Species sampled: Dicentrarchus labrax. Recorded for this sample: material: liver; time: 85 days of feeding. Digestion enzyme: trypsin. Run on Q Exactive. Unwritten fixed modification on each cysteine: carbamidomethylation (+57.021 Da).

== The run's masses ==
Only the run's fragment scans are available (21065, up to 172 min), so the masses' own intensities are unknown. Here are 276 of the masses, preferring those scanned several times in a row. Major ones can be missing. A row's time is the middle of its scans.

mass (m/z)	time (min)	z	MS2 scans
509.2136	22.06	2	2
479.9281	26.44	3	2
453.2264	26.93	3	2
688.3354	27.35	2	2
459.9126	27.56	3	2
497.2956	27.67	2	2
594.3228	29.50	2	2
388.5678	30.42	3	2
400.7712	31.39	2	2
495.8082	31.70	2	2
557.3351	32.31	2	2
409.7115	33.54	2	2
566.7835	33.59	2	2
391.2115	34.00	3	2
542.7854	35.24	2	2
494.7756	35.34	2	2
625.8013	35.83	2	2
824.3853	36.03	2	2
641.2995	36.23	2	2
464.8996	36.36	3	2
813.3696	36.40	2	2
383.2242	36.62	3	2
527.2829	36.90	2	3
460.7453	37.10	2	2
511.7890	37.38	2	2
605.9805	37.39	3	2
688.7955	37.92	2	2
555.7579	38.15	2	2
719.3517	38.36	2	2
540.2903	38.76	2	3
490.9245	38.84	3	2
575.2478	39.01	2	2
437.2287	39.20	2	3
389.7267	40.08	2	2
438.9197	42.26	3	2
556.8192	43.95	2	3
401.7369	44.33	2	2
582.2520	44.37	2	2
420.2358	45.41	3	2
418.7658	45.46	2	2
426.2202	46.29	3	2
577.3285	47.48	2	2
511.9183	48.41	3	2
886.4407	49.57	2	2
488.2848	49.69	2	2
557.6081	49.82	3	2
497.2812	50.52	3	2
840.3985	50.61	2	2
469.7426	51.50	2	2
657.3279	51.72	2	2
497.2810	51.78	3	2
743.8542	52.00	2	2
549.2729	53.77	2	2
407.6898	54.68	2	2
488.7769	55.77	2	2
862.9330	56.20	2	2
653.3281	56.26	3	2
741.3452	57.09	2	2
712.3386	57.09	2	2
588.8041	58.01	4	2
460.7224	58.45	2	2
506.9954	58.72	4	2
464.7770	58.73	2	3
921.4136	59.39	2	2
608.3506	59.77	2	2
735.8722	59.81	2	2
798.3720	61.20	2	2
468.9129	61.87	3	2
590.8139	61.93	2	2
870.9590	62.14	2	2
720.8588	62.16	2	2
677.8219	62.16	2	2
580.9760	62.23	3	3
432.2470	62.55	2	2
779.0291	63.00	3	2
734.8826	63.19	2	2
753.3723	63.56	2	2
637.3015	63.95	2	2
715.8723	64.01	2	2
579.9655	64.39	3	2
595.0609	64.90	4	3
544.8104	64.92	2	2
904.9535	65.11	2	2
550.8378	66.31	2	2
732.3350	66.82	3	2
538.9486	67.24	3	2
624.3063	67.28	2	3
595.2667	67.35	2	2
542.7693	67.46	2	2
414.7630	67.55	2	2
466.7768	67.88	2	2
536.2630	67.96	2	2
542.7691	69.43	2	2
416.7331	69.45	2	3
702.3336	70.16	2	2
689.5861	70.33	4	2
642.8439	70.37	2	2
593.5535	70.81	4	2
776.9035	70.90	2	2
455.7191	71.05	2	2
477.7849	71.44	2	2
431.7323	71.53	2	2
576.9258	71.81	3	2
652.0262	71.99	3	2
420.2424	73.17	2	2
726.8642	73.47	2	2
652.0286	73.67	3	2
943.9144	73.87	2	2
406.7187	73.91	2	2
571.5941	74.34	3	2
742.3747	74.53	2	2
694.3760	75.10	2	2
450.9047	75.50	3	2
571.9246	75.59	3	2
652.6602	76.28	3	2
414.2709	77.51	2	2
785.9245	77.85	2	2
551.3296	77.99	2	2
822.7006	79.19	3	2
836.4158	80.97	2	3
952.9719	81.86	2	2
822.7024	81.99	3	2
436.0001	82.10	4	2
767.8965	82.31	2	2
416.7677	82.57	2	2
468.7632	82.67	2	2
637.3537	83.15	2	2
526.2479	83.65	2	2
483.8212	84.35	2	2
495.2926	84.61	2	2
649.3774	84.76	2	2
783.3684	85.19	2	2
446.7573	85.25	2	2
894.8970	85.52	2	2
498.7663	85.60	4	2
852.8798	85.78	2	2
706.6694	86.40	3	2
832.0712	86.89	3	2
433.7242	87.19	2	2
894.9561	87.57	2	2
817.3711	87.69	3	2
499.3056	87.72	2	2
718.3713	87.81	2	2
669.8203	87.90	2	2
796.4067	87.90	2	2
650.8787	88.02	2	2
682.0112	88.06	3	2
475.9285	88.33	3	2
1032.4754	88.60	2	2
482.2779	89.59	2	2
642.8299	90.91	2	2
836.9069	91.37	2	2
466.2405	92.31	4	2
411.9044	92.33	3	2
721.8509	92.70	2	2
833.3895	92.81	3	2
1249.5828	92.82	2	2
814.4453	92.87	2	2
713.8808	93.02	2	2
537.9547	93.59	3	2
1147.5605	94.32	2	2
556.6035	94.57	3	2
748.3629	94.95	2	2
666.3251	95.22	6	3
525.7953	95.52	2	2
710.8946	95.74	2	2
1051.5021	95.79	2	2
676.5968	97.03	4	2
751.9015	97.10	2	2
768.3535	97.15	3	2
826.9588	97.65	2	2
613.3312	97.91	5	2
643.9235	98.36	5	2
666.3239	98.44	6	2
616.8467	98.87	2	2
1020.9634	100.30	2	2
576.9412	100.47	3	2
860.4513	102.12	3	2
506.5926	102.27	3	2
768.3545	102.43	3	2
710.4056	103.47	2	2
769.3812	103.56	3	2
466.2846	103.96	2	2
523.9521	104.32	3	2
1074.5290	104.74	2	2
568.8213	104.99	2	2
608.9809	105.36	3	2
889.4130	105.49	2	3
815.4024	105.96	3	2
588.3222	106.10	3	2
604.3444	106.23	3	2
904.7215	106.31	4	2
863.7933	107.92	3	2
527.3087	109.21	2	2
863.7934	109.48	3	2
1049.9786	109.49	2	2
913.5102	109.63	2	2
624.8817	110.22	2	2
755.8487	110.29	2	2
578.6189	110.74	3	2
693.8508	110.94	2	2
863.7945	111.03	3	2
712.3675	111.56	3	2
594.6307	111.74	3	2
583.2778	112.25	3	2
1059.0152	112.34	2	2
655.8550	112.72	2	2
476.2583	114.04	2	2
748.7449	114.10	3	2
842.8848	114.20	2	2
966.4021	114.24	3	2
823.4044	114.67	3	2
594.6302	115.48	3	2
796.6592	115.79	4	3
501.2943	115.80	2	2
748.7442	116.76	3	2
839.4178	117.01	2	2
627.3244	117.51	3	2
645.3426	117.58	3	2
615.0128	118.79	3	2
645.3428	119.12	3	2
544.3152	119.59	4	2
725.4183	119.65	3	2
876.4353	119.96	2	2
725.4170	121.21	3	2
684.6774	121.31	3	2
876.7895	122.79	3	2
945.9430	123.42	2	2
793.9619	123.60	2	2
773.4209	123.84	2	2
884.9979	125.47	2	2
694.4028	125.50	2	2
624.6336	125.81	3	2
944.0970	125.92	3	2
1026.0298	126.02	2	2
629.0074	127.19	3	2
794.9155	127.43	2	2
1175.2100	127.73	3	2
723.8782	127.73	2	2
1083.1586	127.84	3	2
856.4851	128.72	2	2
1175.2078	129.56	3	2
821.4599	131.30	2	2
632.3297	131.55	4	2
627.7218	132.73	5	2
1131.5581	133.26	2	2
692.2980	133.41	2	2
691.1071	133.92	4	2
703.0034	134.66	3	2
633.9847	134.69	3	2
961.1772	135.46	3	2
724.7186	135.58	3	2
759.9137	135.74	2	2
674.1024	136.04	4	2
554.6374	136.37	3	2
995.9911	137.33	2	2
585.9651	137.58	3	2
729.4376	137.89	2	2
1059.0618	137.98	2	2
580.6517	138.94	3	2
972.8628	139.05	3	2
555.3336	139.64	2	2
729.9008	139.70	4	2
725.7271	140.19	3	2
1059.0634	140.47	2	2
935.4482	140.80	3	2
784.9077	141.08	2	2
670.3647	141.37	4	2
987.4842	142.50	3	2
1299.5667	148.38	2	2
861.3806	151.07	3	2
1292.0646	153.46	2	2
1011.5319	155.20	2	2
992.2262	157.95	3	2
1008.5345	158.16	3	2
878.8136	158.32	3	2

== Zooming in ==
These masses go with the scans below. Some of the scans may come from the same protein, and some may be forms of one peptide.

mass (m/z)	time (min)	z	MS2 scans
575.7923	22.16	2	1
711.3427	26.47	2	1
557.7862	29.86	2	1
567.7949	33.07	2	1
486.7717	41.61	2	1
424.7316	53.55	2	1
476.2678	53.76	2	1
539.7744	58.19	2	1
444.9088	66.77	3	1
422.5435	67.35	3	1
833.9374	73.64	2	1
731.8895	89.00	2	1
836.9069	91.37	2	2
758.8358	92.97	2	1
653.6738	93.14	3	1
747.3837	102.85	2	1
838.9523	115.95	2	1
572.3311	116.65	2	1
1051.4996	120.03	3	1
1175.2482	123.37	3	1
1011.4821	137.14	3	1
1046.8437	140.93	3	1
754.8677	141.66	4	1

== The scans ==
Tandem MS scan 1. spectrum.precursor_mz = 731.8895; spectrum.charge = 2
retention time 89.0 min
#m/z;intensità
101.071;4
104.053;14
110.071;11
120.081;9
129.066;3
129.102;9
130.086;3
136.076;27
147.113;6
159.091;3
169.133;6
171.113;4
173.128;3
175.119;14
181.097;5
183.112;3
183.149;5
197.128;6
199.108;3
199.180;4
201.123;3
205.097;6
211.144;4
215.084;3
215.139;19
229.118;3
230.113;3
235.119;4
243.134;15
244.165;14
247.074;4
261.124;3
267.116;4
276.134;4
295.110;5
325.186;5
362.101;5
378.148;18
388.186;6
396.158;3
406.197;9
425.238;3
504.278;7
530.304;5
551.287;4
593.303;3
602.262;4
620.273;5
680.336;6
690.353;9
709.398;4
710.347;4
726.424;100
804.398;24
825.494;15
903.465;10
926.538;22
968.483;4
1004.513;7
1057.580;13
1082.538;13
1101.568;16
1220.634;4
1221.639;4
Peak annotations:
y1	175.119
y6	530.304
y8	726.424
y9	825.494
y10	926.538
y11	1057.580
y12	1220.634
b2	243.134
b3	406.197
y8-NH3	709.398
b3-H2O	388.186
b5-H2O	620.273
a2	215.139
int. GA-CO	101.071
int. GA	129.066
int. VP-CO	169.133
int. TV-CO	173.128
int. TV-H2O	183.112
int. VP	197.128
int. TV	201.123
int. YM-CO	267.116
int. YM	295.110
int. PVGA	325.186
int. YMT-H2O	378.148
int. YMT	396.158
imm M	104.053
imm Y	136.076
y12+i	1221.639
Potential peptides:
1) EIYMTVPVGAAGVR | 99%
Probably mixed in: MDDPTVNWSLER, charge 2, m/z 731.83; its peaks: b2 247.074, b3 362.101, y4 504.278, y5 690.353, y6 804.398, y7 903.465, y8 1004.513, y9 1101.568

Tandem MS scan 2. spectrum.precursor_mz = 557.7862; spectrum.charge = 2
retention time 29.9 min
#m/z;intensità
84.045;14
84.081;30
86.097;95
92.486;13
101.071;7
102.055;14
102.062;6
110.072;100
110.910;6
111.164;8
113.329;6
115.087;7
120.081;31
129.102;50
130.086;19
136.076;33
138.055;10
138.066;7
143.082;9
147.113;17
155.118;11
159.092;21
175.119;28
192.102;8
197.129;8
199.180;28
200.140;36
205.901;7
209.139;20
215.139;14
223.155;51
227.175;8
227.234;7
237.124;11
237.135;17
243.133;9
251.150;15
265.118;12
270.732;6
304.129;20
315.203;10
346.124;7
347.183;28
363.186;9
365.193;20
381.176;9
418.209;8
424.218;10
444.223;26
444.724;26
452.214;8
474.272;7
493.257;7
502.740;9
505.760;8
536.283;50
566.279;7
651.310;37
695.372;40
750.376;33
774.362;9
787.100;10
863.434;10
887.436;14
Peak annotations:
y1	175.119
y4	536.283
y5	651.310
y6	750.376
y7	887.436
y7(2+)	444.223
b3	365.193
y3-NH3	418.209
b3-H2O	347.183
a2	200.140
int. HV-CO	209.139
int. IH-CO	223.155
int. HV	237.135
int. IH	251.150
imm L/I	86.097
imm H	110.072
imm Y	136.076
y7(2+)+i	444.724
Potential peptides:
1) NIHVDTPYR | 99%

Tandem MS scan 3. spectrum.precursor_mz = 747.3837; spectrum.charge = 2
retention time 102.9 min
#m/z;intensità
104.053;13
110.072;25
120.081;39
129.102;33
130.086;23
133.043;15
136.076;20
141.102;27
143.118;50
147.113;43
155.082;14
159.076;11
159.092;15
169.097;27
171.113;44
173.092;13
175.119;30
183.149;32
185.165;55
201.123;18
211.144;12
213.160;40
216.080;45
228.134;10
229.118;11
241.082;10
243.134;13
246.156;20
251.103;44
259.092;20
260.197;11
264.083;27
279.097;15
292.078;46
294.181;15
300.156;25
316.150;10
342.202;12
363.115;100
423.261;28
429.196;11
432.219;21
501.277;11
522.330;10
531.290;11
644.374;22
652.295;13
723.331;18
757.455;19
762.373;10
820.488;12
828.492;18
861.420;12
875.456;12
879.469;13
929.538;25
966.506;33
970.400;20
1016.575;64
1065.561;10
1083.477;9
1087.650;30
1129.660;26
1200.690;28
Peak annotations:
y1	147.113
y2	260.197
y3	423.261
y4	522.330
y7	879.469
y8	966.506
y9	1065.561
b2	171.113
b3	300.156
b4	429.196
y1-H2O	129.102
y1-NH3	130.086
a2	143.118
int. EVS	316.150
imm Y	136.076
imm W	159.092
Potential peptides:
1) GIEEVSGNWVYLK | 99%

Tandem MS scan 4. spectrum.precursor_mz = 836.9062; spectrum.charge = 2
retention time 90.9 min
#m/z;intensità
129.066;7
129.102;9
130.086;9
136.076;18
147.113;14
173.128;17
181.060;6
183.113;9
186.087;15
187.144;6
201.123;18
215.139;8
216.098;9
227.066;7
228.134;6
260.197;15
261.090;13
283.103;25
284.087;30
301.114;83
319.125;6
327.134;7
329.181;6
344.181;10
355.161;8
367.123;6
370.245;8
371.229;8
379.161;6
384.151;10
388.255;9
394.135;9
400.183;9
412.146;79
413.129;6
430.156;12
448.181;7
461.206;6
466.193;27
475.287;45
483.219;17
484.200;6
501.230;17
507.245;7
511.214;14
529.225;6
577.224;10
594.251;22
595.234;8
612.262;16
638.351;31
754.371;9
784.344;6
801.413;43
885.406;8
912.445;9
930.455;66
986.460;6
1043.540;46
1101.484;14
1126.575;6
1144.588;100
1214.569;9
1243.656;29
Peak annotations: none
Potential peptides: no peptide assigned

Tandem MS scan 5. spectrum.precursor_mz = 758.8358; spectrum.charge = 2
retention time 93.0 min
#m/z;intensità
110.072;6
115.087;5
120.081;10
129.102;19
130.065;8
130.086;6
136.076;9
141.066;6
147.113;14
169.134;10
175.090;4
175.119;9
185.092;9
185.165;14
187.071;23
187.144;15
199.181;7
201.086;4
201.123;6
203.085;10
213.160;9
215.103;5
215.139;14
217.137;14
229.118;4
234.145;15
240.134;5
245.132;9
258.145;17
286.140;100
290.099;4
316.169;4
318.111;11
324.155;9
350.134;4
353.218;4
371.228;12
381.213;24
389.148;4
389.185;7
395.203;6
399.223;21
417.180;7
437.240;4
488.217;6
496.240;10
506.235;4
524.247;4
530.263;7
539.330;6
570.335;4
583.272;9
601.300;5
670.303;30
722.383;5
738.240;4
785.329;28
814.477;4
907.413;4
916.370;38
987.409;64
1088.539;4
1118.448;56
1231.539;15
Peak annotations:
y1	147.113
y2	234.145
y3	381.213
y4	496.240
y5	583.272
y6	670.303
y7	785.329
y8	916.370
y9	987.409
y10	1118.448
y11	1231.539
b2	187.071
b3	286.140
b4	399.223
b5	530.263
b6	601.300
y1-H2O	129.102
y1-NH3	130.086
a3	258.145
a4	371.228
int. MA-CO	175.090
int. VI-CO	185.165
int. MA	203.085
int. VI	213.160
int. DV	215.103
int. IM-CO	217.137
int. IM	245.132
int. DSS	290.099
int. IMA	316.169
int. AMD	318.111
int. SDF	350.134
imm F	120.081
Potential peptides:
1) ADVIMAMDSSDFSK | 99%

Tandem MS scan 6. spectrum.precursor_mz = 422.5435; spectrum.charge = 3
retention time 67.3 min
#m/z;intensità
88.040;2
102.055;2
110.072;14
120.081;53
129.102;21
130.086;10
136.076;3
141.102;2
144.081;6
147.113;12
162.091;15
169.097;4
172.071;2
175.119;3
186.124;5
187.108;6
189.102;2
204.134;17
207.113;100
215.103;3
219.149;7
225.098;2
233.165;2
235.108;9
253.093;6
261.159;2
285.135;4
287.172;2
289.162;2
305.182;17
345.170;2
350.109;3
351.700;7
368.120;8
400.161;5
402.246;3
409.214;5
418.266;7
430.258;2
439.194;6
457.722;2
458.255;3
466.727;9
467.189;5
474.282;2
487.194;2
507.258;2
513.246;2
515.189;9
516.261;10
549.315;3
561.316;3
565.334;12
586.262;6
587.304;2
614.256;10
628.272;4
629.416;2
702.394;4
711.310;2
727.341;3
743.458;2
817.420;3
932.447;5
Peak annotations:
y1	147.113
y2	204.134
y3	305.182
y4	418.266
y5	565.334
y6	702.394
y6(2+)	351.700
y7	817.420
y7(2+)	409.214
y8	932.447
y8(2+)	466.727
y9(2+)	516.261
b2	235.108
y1-H2O	129.102
y1-NH3	130.086
y2-H2O	186.124
y2-NH3	187.108
y3-H2O	287.172
y8-H2O(2+)	457.722
y9-H2O(2+)	507.258
a2	207.113
int. VD	215.103
int. DH-CO	225.098
int. FI-CO	233.165
int. DH	253.093
int. FI	261.159
int. HF	285.135
int. DDH	368.120
int. DHF	400.161
int. VDDH	467.189
int. DHFI	513.246
int. DDHF	515.189
imm D	88.040
imm H	110.072
imm F	120.081
Potential peptides:
1) SFVDDHFITGK | 99%

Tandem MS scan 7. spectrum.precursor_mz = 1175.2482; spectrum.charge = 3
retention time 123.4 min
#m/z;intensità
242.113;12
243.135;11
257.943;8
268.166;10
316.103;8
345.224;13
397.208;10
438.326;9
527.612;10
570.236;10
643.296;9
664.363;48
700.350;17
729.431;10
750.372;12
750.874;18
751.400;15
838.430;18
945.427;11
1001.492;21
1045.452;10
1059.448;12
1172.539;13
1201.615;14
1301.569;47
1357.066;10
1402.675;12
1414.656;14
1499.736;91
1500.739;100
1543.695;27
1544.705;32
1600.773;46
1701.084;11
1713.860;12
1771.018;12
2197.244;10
Peak annotations:
y3	397.208
y6	664.363
y7	751.400
y8	838.430
y9	1001.492
y11	1201.615
y14	1402.675
y15	1499.736
y15(2+)	750.372
y16	1600.773
y17	1713.860
b6	700.350
b9	1059.448
b10	1172.539
b11	1301.569
b12	1414.656
b13	1543.695
int. PGS	242.113
int. LE	243.135
int. GPL	268.166
y15(2+)+i	750.874
y15+i	1500.739
b13+i	1544.705
Potential peptides:
1) KLEEAEEDDLELEGPLLTPGSGSIYSSPGLYSK | 99%

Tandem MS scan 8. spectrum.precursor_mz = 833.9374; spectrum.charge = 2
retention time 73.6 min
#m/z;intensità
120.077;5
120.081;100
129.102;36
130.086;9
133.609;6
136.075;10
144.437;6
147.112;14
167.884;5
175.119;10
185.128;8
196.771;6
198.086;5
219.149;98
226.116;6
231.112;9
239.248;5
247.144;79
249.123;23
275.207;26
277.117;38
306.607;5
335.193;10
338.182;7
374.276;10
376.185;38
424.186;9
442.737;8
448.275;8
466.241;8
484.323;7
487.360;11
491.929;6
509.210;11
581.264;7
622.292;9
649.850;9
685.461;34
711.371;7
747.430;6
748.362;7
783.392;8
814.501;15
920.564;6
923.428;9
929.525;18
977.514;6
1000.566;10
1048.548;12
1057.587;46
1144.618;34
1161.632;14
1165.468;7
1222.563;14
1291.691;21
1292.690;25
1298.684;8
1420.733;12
Peak annotations:
y1	147.112
y2	275.207
y3	374.276
y4	487.360
y6	685.461
y7	814.501
y8	929.525
y9	1000.566
y10	1057.587
y11	1144.618
y12	1291.691
y13	1420.733
b2	247.144
b3	376.185
y1-H2O	129.102
y1-NH3	130.086
a2	219.149
int. FE-CO	249.123
int. FE	277.117
int. FEF	424.186
imm F	120.081
y12+i	1292.690
Potential peptides:
1) VFEFSGADEPTLVKK | 99%

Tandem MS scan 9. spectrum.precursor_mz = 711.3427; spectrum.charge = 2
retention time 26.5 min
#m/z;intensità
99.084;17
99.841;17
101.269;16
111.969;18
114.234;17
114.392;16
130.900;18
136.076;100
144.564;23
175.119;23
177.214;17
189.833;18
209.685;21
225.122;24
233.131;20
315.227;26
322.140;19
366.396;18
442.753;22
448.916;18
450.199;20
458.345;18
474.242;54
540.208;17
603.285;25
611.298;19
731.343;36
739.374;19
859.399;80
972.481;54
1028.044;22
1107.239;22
Peak annotations:
y1	175.119
y4	474.242
y5	603.285
y6	731.343
y7	859.399
y8	972.481
b3	322.140
b4	450.199
imm Y	136.076
Potential peptides:
1) TGYQLQQENGQR | 99%

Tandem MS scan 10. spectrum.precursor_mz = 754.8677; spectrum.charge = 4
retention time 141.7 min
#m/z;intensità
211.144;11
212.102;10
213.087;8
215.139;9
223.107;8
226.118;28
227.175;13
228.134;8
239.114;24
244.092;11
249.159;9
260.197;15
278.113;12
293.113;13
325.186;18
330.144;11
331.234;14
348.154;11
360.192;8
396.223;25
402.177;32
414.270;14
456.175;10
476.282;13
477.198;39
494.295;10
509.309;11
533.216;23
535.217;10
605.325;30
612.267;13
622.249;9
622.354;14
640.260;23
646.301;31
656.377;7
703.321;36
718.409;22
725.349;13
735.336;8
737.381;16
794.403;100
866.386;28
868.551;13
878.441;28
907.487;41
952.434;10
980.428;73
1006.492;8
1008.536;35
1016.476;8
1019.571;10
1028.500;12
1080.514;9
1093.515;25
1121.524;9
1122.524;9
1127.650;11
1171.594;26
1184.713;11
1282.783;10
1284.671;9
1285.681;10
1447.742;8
Peak annotations:
y2	260.197
y3	331.234
y4	494.295
y5	622.354
y6	737.381
y7	794.403
y8	907.487
y9	1008.536
y10	1171.594
y11	1284.671
y12	1447.742
b2	239.114
b3	402.177
b4	533.216
b5	646.301
b6	703.321
b7	866.386
b8	980.428
b9	1093.515
y4-H2O	476.282
y5-NH3	605.325
y6-H2O(2+)	360.192
a8	952.434
int. LP	211.144
int. TL	215.139
int. NL	228.134
int. DQ	244.092
int. YN	278.113
int. YE	293.113
int. NLP	325.186
int. PSY-H2O	330.144
int. PSY	348.154
int. YEY	456.175
int. PSYE	477.198
int. PSYEY	640.260
y11+i	1285.681
Potential peptides:
1) THYMIGYNLPSYEYLYTLGDQYALK | 99%

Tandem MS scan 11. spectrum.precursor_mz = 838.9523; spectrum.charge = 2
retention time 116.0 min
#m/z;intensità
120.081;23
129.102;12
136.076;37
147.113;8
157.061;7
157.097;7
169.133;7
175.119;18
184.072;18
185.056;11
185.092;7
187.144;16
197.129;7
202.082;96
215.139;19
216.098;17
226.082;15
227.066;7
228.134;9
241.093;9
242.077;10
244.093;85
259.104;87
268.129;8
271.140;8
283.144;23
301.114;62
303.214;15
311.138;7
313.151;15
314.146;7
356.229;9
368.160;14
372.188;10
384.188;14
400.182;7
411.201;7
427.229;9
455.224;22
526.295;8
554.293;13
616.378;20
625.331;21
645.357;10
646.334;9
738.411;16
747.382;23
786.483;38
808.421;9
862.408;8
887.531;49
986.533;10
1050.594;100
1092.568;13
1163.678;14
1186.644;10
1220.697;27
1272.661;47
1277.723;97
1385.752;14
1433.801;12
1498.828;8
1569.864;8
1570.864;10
Peak annotations:
y1	175.119
y6	616.378
y8	786.483
y9	887.531
y10	1050.594
y11	1163.678
y12	1220.697
y13	1277.723
y15	1433.801
b2	244.093
b3	301.114
b4	400.182
b2-H2O	226.082
b2-NH3	227.066
a2	216.098
a4	372.188
int. GV-CO	129.102
int. GV	157.097
int. GGI	228.134
int. GVGG	271.140
imm Y	136.076
Potential peptides:
1) NEGVGGIYTGLSAGLLR | 99%
Probably mixed in: YFGAFGNLYNAEAIK, charge 2, m/z 839.42; its peaks: y1 147.113, b2 311.138, b3 368.160, y6 645.357, y7 808.421, y10 1092.568

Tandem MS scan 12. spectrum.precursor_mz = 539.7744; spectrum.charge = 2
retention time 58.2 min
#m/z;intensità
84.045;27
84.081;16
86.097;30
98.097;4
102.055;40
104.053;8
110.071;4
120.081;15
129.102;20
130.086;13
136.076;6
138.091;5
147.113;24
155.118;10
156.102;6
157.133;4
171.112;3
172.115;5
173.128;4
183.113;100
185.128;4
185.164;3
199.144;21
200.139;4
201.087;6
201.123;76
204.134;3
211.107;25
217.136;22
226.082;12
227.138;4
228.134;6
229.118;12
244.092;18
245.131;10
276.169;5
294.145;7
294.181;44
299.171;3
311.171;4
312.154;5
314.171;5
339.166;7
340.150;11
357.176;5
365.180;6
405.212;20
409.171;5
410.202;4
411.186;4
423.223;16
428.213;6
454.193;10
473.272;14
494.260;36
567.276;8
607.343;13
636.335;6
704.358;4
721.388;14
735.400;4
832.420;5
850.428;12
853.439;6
Peak annotations:
y1	147.113
y2	294.181
y3	423.223
y4	494.260
y5	607.343
y6	721.388
y7	850.428
b2	229.118
y1-H2O	129.102
y1-NH3	130.086
y2-H2O	276.169
y3-H2O	405.212
y6-NH3	704.358
y7-H2O	832.420
b2-H2O	211.107
b3-H2O	340.150
b4-H2O	454.193
b5-H2O	567.276
a1	102.055
a2	201.123
int. LA-CO	157.133
int. LA	185.128
int. NL-CO	200.139
int. AE	201.087
int. EN-H2O	226.082
int. NL	228.134
int. EN	244.092
int. NLA	299.171
int. LAE	314.171
int. ENL-H2O	339.166
int. ENL	357.176
int. ENLA	428.213
imm E-H2O	84.045
imm K-NH3	84.081
imm L/I	86.097
imm F	120.081
Potential peptides:
1) EVENLAEFK | 99%

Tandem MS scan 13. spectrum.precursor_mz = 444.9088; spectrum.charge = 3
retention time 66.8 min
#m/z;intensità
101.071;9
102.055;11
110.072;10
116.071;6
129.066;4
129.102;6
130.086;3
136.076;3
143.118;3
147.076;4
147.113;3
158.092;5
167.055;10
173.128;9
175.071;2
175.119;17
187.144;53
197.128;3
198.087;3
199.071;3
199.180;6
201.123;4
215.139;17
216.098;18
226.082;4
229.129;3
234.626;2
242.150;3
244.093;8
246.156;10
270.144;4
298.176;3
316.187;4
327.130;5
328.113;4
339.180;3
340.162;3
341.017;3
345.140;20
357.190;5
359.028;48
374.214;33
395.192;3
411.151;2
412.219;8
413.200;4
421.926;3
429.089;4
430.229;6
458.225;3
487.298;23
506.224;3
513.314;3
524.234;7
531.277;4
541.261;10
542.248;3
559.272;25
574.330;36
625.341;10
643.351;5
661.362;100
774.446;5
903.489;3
Peak annotations:
y1	175.119
y2	246.156
y3	374.214
y4	487.298
y5	574.330
y6	661.362
y7	774.446
y8	903.489
b2	215.139
b3	316.187
b4	430.229
b5	559.272
y1-NH3	158.092
y2-NH3	229.129
y3-NH3	357.190
y6-H2O	643.351
b2-H2O	197.128
b3-H2O	298.176
b4-H2O	412.219
b4-NH3	413.200
b5-H2O	541.261
b5-NH3	542.248
a2	187.144
a5	531.277
int. SS-CO	147.076
int. IS-CO	173.128
int. SS	175.071
int. TN-H2O	198.087
int. IS	201.123
int. TN	216.098
int. NE-H2O	226.082
int. LQ	242.150
int. NE	244.093
int. TNE-H2O	327.130
int. TNE	345.140
int. LTNE	458.225
imm Q	101.071
imm E	102.055
Potential peptides:
1) TLTNEISSLQAR | 99%

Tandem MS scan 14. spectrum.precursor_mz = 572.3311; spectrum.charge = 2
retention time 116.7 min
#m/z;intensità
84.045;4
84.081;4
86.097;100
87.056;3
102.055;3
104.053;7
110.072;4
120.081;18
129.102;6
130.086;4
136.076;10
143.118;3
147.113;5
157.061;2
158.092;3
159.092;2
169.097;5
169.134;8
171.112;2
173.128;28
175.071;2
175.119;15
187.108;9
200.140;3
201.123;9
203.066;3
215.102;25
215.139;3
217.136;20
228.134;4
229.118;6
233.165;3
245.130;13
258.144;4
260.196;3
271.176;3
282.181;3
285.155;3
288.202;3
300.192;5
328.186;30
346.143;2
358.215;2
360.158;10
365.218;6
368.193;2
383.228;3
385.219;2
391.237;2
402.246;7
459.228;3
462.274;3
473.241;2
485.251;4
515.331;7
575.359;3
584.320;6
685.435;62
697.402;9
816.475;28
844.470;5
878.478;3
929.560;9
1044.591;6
Peak annotations:
y1	175.119
y2	288.202
y3	402.246
y4	515.331
y6	685.435
y7	816.475
y8	929.560
y9	1044.591
b2	215.102
b3	328.186
b4	459.228
y1-NH3	158.092
y2-NH3	271.176
y3-NH3	385.219
a2	187.108
a3	300.192
int. LG-CO	143.118
int. LG	171.112
int. IN-CO	200.140
int. DL-CO	201.123
int. LM-CO	217.136
int. IN	228.134
int. DL	229.118
int. LM	245.130
int. GIN	285.155
int. LML	358.215
int. DLM	360.158
int. DLML	473.241
imm L/I	86.097
imm N	87.056
imm M	104.053
Potential peptides:
1) VDLMLGINLR | 99%

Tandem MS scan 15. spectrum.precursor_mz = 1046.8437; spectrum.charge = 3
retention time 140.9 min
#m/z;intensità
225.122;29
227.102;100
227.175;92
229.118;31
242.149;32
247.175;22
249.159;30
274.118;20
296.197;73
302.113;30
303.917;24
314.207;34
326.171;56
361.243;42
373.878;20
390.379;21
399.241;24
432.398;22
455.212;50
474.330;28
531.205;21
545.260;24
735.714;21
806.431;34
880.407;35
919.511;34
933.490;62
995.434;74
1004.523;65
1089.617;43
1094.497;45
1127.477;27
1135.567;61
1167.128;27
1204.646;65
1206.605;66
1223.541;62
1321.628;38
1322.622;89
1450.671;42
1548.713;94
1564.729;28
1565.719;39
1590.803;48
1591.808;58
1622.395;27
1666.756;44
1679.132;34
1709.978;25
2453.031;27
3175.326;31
Peak annotations:
y8	880.407
y9	995.434
y10	1094.497
y11	1223.541
y12	1322.622
y14	1548.713
b2	242.149
b7	806.431
b8	919.511
b10	1089.617
b11	1204.646
b14	1590.803
b2-NH3	225.122
int. PEV	326.171
int. EPEV	455.212
b14+i	1591.808
Potential peptides:
1) IQLWGHAIAVDWAEPEVEVDEDTMASVK | 90%
Probably mixed in: LLSLTNEDAMASNEELTIK, charge 2, m/z 1046.53; its peaks: b2 227.175, b3 314.207, y3 361.243, y4 474.330, y8 933.490, y9 1004.523, y10 1135.567, y11 1206.605, y12 1321.628, y13 1450.671

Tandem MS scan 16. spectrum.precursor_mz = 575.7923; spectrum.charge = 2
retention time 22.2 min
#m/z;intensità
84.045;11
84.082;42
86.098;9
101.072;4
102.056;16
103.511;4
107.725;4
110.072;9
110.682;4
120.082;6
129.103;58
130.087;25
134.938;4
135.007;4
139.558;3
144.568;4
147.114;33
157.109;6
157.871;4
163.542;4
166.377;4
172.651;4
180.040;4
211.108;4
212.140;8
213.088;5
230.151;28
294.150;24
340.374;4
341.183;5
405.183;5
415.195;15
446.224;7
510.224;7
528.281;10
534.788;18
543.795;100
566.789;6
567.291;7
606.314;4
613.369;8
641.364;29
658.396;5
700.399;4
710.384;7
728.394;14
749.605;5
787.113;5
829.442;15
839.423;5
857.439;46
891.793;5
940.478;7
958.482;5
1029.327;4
Peak annotations:
y1	147.114
y2	294.150
y4	510.224
b3	415.195
b4	528.281
b5	641.364
b6	728.394
b7	857.439
y1-H2O	129.103
y1-NH3	130.087
y2-CH4SO	230.151
y3-H2O	405.183
y4-CH4SO	446.224
b6-H2O	710.384
b7-H2O	839.423
b8-CH4SO	940.478
a5	613.369
a6	700.399
a7	829.442
parent-CH4SO(2+)	543.795
parent-H2O(2+)	566.789
imm E-H2O	84.045
imm K-NH3	84.082
imm L/I	86.098
imm E	102.056
parent-H2O(2+)+i	567.291
Potential peptides:
1) REEILSEM[Oxidation]K | 99%

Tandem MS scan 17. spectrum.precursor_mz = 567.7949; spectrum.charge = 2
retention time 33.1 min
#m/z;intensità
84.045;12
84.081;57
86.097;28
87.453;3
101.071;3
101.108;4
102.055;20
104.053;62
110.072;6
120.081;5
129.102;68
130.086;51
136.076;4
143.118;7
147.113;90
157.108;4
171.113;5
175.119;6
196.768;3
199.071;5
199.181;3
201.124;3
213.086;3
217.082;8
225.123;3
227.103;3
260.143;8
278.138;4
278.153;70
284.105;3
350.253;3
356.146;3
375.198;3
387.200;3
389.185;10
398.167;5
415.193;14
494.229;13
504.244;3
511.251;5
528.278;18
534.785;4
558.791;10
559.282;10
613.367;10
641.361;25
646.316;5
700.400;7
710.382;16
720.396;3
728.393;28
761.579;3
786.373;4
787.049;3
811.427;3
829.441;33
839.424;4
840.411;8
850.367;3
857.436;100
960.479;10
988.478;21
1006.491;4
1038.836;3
Against scan 16, the neutral mass is about 15.99 Da lighter. Shared peaks include scan 16's b3, b4, b5, b6, b7 and y1. Moved by the same mass: that scan's y2 to 278.153, y4 to 494.229.
Peak annotations:
y1	147.113
y2	278.153
y4	494.229
y6	720.396
b3	415.193
b4	528.278
b5	641.361
b6	728.393
b7	857.436
b8	988.478
y1-H2O	129.102
y1-NH3	130.086
y2-H2O	260.143
y3-H2O	389.185
y8-H2O	960.479
b3-NH3	398.167
b4-NH3	511.251
b6-H2O	710.382
b7-H2O	839.424
b7-NH3	840.411
a3	387.200
a5	613.367
a6	700.400
a7	829.441
parent-H2O(2+)	558.791
parent-NH3(2+)	559.282
int. SE-H2O	199.071
int. LS	201.124
int. SE	217.082
imm E-H2O	84.045
imm K-NH3	84.081
imm L/I	86.097
imm K	101.108
imm E	102.055
imm M	104.053
Potential peptides:
1) REEILSEMK | 99%

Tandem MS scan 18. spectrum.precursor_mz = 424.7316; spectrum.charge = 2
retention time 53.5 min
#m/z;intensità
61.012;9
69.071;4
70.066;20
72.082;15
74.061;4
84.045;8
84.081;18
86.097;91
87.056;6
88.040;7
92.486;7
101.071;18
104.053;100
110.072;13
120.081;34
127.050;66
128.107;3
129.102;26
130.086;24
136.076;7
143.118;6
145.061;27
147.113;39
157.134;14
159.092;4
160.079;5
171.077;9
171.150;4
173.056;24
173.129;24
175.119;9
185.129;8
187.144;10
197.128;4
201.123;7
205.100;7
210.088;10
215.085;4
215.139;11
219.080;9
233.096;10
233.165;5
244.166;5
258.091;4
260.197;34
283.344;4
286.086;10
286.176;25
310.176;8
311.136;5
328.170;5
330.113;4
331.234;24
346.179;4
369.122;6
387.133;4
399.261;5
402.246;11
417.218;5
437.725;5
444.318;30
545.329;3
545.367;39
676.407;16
Peak annotations:
y1	147.113
y2	260.197
y3	331.234
y4	444.318
y5	545.367
y6	676.407
b2	173.056
y1-H2O	129.102
y1-NH3	130.086
b3-H2O	286.086
b4-H2O	387.133
a2	145.061
int. LA-CO	157.134
int. LA	185.129
int. TL-CO	187.144
int. TL-H2O	197.128
int. MT-CO	205.100
int. MT-H2O	215.085
int. TL	215.139
int. MT	233.096
int. TLA	286.176
int. MTL-H2O	328.170
int. MTL	346.179
int. TLAL	399.261
int. MTLA	417.218
imm T	74.061
imm K-NH3	84.081
imm L/I	86.097
imm D	88.040
imm M	104.053
Potential peptides:
1) GDMTLALK | 99%

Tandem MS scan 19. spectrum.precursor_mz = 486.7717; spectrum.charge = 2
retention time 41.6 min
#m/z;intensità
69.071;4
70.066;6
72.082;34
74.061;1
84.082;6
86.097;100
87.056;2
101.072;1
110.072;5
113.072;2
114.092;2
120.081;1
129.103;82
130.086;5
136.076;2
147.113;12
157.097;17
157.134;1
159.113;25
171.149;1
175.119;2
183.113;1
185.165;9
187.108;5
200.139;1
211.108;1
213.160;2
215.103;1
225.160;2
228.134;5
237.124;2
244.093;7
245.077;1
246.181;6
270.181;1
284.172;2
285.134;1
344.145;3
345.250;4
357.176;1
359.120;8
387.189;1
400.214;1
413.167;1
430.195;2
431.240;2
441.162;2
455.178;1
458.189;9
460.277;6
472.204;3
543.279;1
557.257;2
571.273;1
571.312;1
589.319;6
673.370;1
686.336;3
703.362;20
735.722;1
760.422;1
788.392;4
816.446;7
Peak annotations:
y1	147.113
y2	246.181
y3	345.250
y4	460.277
y5	589.319
y6	703.362
y7	816.446
b2	157.097
b3	270.181
y1-NH3	130.086
y5-H2O	571.312
y6-NH3	686.336
y7-NH3(2+)	400.214
a2	129.103
int. VI-CO	185.165
int. DV-CO	187.108
int. IN-CO	200.139
int. VI	213.160
int. DV	215.103
int. IN	228.134
int. NE	244.093
int. ED	245.077
int. EDV	344.145
int. INE	357.176
int. NED	359.120
int. NEDV	458.189
int. INED	472.204
imm V	72.082
imm K-NH3	84.082
imm L/I	86.097
imm N	87.056
Potential peptides:
1) GVINEDVVK | 99%

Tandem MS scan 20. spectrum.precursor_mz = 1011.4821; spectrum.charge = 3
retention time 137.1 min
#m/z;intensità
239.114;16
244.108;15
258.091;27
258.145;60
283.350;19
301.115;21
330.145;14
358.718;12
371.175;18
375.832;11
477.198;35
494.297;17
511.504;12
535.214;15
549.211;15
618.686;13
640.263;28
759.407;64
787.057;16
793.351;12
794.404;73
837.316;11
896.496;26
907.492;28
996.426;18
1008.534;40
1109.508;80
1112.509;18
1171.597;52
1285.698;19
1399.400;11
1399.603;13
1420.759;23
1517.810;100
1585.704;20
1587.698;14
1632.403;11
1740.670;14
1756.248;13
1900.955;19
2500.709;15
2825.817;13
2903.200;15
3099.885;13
Relative to scan 10, this peptide measures about 15.98 Da heavier. The peaks in common include scan 10's b2, y4, y7, y8, y9 and y10. Moved by the same mass: that scan's b4 to 549.211, b8 to 996.426, b9 to 1109.508.
Peak annotations:
y4	494.297
y7	794.404
y8	907.492
y9	1008.534
y10	1171.597
b2	239.114
b4	549.211
b8	996.426
b9	1109.508
b13	1585.704
b13(2+)	793.351
int. GDQ	301.115
int. PSYE	477.198
int. PSYEY	640.263
Potential peptides:
1) THYM[Oxidation]IGYNLPSYEYLYTLGDQYALK | 90%

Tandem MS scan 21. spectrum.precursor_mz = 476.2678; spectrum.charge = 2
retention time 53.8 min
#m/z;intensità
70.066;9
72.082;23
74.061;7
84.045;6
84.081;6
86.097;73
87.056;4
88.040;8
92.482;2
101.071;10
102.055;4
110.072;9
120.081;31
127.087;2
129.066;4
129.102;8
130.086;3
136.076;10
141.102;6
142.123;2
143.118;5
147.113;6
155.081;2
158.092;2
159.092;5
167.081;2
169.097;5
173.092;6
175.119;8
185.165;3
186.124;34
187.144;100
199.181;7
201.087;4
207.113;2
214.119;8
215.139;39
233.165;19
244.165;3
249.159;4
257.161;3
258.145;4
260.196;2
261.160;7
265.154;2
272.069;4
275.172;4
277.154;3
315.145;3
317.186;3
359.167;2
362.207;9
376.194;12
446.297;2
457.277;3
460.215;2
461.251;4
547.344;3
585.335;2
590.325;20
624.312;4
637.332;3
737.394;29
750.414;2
Peak annotations:
y1	175.119
y4	376.194
y6	590.325
y7	737.394
b2	215.139
b3	362.207
y1-NH3	158.092
y4-NH3	359.167
y5-NH3	460.215
b4-H2O	457.277
a1	74.061
a2	187.144
int. LF-CO	233.165
int. LF	261.160
imm L/I	86.097
imm F	120.081
Potential peptides:
1) TLFITGGSR | 95%

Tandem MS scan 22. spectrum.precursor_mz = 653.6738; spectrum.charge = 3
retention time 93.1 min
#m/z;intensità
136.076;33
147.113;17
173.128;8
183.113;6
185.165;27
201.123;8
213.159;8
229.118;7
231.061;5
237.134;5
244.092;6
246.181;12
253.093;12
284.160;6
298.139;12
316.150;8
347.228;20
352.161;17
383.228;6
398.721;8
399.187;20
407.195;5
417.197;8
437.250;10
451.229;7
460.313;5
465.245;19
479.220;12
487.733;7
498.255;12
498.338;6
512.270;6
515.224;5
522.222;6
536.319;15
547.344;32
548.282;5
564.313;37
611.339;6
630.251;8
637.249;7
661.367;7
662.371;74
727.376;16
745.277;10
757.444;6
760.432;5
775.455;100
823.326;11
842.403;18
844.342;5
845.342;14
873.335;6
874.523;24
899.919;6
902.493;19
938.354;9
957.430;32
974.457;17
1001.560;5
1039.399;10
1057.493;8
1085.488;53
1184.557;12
Peak annotations:
y1	147.113
y2	246.181
y3	347.228
y4	460.313
y5	547.344
y6	662.371
y7	775.455
y8	874.523
b2	213.159
b4	465.245
b5	564.313
b6	727.376
b7	842.403
b8	957.430
b8(2+)	479.220
b9	1085.488
b10	1184.557
y7-H2O	757.444
a2	185.165
a4	437.250
a5	536.319
a9	1057.493
int. SL-CO	173.128
int. SL-H2O	183.113
int. SL	201.123
int. ID	229.118
int. DD	231.061
int. HV	237.134
int. DQ	244.092
int. DH	253.093
int. IDS-H2O	298.139
int. IDS	316.150
int. VDH	352.161
int. DSLT	417.197
int. VDHV	451.229
int. DHVY	515.224
imm Y	136.076
Potential peptides:
1) LVDHVYDDQVIDSLTVK | 99%

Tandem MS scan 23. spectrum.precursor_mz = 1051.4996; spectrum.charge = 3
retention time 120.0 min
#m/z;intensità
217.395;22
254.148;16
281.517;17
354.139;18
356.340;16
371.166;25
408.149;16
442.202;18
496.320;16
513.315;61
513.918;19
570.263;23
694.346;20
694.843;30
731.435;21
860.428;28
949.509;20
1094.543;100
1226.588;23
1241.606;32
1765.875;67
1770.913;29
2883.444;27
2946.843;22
Peak annotations:
y4	513.315
y7	860.428
y9	1094.543
y10	1241.606
y15	1765.875
y21(2+)	1226.588
b4	371.166
b5	442.202
b6	570.263
b4-NH3	354.139
Potential peptides:
1) AGNQAQMDITLDEGPLEQFPHSMEPQLR | 90%

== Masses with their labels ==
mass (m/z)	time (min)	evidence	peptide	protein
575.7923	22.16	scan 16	REEILSEM[Oxidation]K	a1cf
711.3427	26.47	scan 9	TGYQLQQENGQR	a1cf
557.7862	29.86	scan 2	NIHVDTPYR	rpn1
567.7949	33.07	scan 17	REEILSEMK	a1cf
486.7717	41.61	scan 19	GVINEDVVK	Hydroxysteroid dehydrogenase-like protein 2 (A0A8P4KP60)
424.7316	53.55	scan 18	GDMTLALK	Hydroxysteroid dehydrogenase-like protein 2 (A0A8P4KP60)
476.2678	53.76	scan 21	TLFITGGSR	Hydroxysteroid dehydrogenase-like protein 2 (A0A8P4KP60)
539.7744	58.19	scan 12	EVENLAEFK	Thioredoxin (A0A8C4ED52)
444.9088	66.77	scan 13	TLTNEISSLQAR	rpn1
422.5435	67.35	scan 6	SFVDDHFITGK	Ubiquinol-cytochrome c reductase core protein 2a (A0A8C4GW69)
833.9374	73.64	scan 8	VFEFSGADEPTLVKK	Thioredoxin (A0A8C4ED52)
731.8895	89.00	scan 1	EIYMTVPVGAAGVR	a1cf
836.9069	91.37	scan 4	not assigned	-
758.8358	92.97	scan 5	ADVIMAMDSSDFSK	Hydroxysteroid dehydrogenase-like protein 2 (A0A8P4KP60)
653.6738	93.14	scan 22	LVDHVYDDQVIDSLTVK	rpn1
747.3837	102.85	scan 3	GIEEVSGNWVYLK	ptpn6
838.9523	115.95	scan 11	NEGVGGIYTGLSAGLLR	slc25a11
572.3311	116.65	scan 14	VDLMLGINLR	Hydroxysteroid dehydrogenase-like protein 2 (A0A8P4KP60)
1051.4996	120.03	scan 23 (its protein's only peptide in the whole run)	AGNQAQMDITLDEGPLEQFPHSMEPQLR	mrto4 (rests on one peptide)
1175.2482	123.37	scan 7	KLEEAEEDDLELEGPLLTPGSGSIYSSPGLYSK	fermt2
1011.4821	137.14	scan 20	THYM[Oxidation]IGYNLPSYEYLYTLGDQYALK	rpn1
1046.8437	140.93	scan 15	IQLWGHAIAVDWAEPEVEVDEDTMASVK	a1cf
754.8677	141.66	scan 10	THYMIGYNLPSYEYLYTLGDQYALK	rpn1

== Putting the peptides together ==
- Scans 1, 9, 15, 16 and 17: 4 peptides of APOBEC1 complementation factor (a1cf, A0A8P4FYY2). These scans cover residues 28-39, 150-158, 205-232 and 385-398 of its 565 residues.
- Scans 2, 10, 13, 20 and 22: 4 peptides of Dolichyl-diphosphooligosaccharide--protein glycosyltransferase subunit 1 (rpn1, A0A8C4HS16). These scans cover residues 325-349, 352-368, 377-385 and 522-533 of its 604 residues.
- Scans 5, 14, 18, 19 and 21: 5 peptides of Hydroxysteroid dehydrogenase-like protein 2 (LOC127367653, A0A8P4KP60). These scans cover residues 15-23, 121-130, 316-324, 361-374 and 395-402 of its 415 residues.
- Scans 8 and 12: 2 peptides of Thioredoxin (LOC127379178, A0A8C4ED52). These scans cover residues 4-12 and 88-102 of its 108 residues.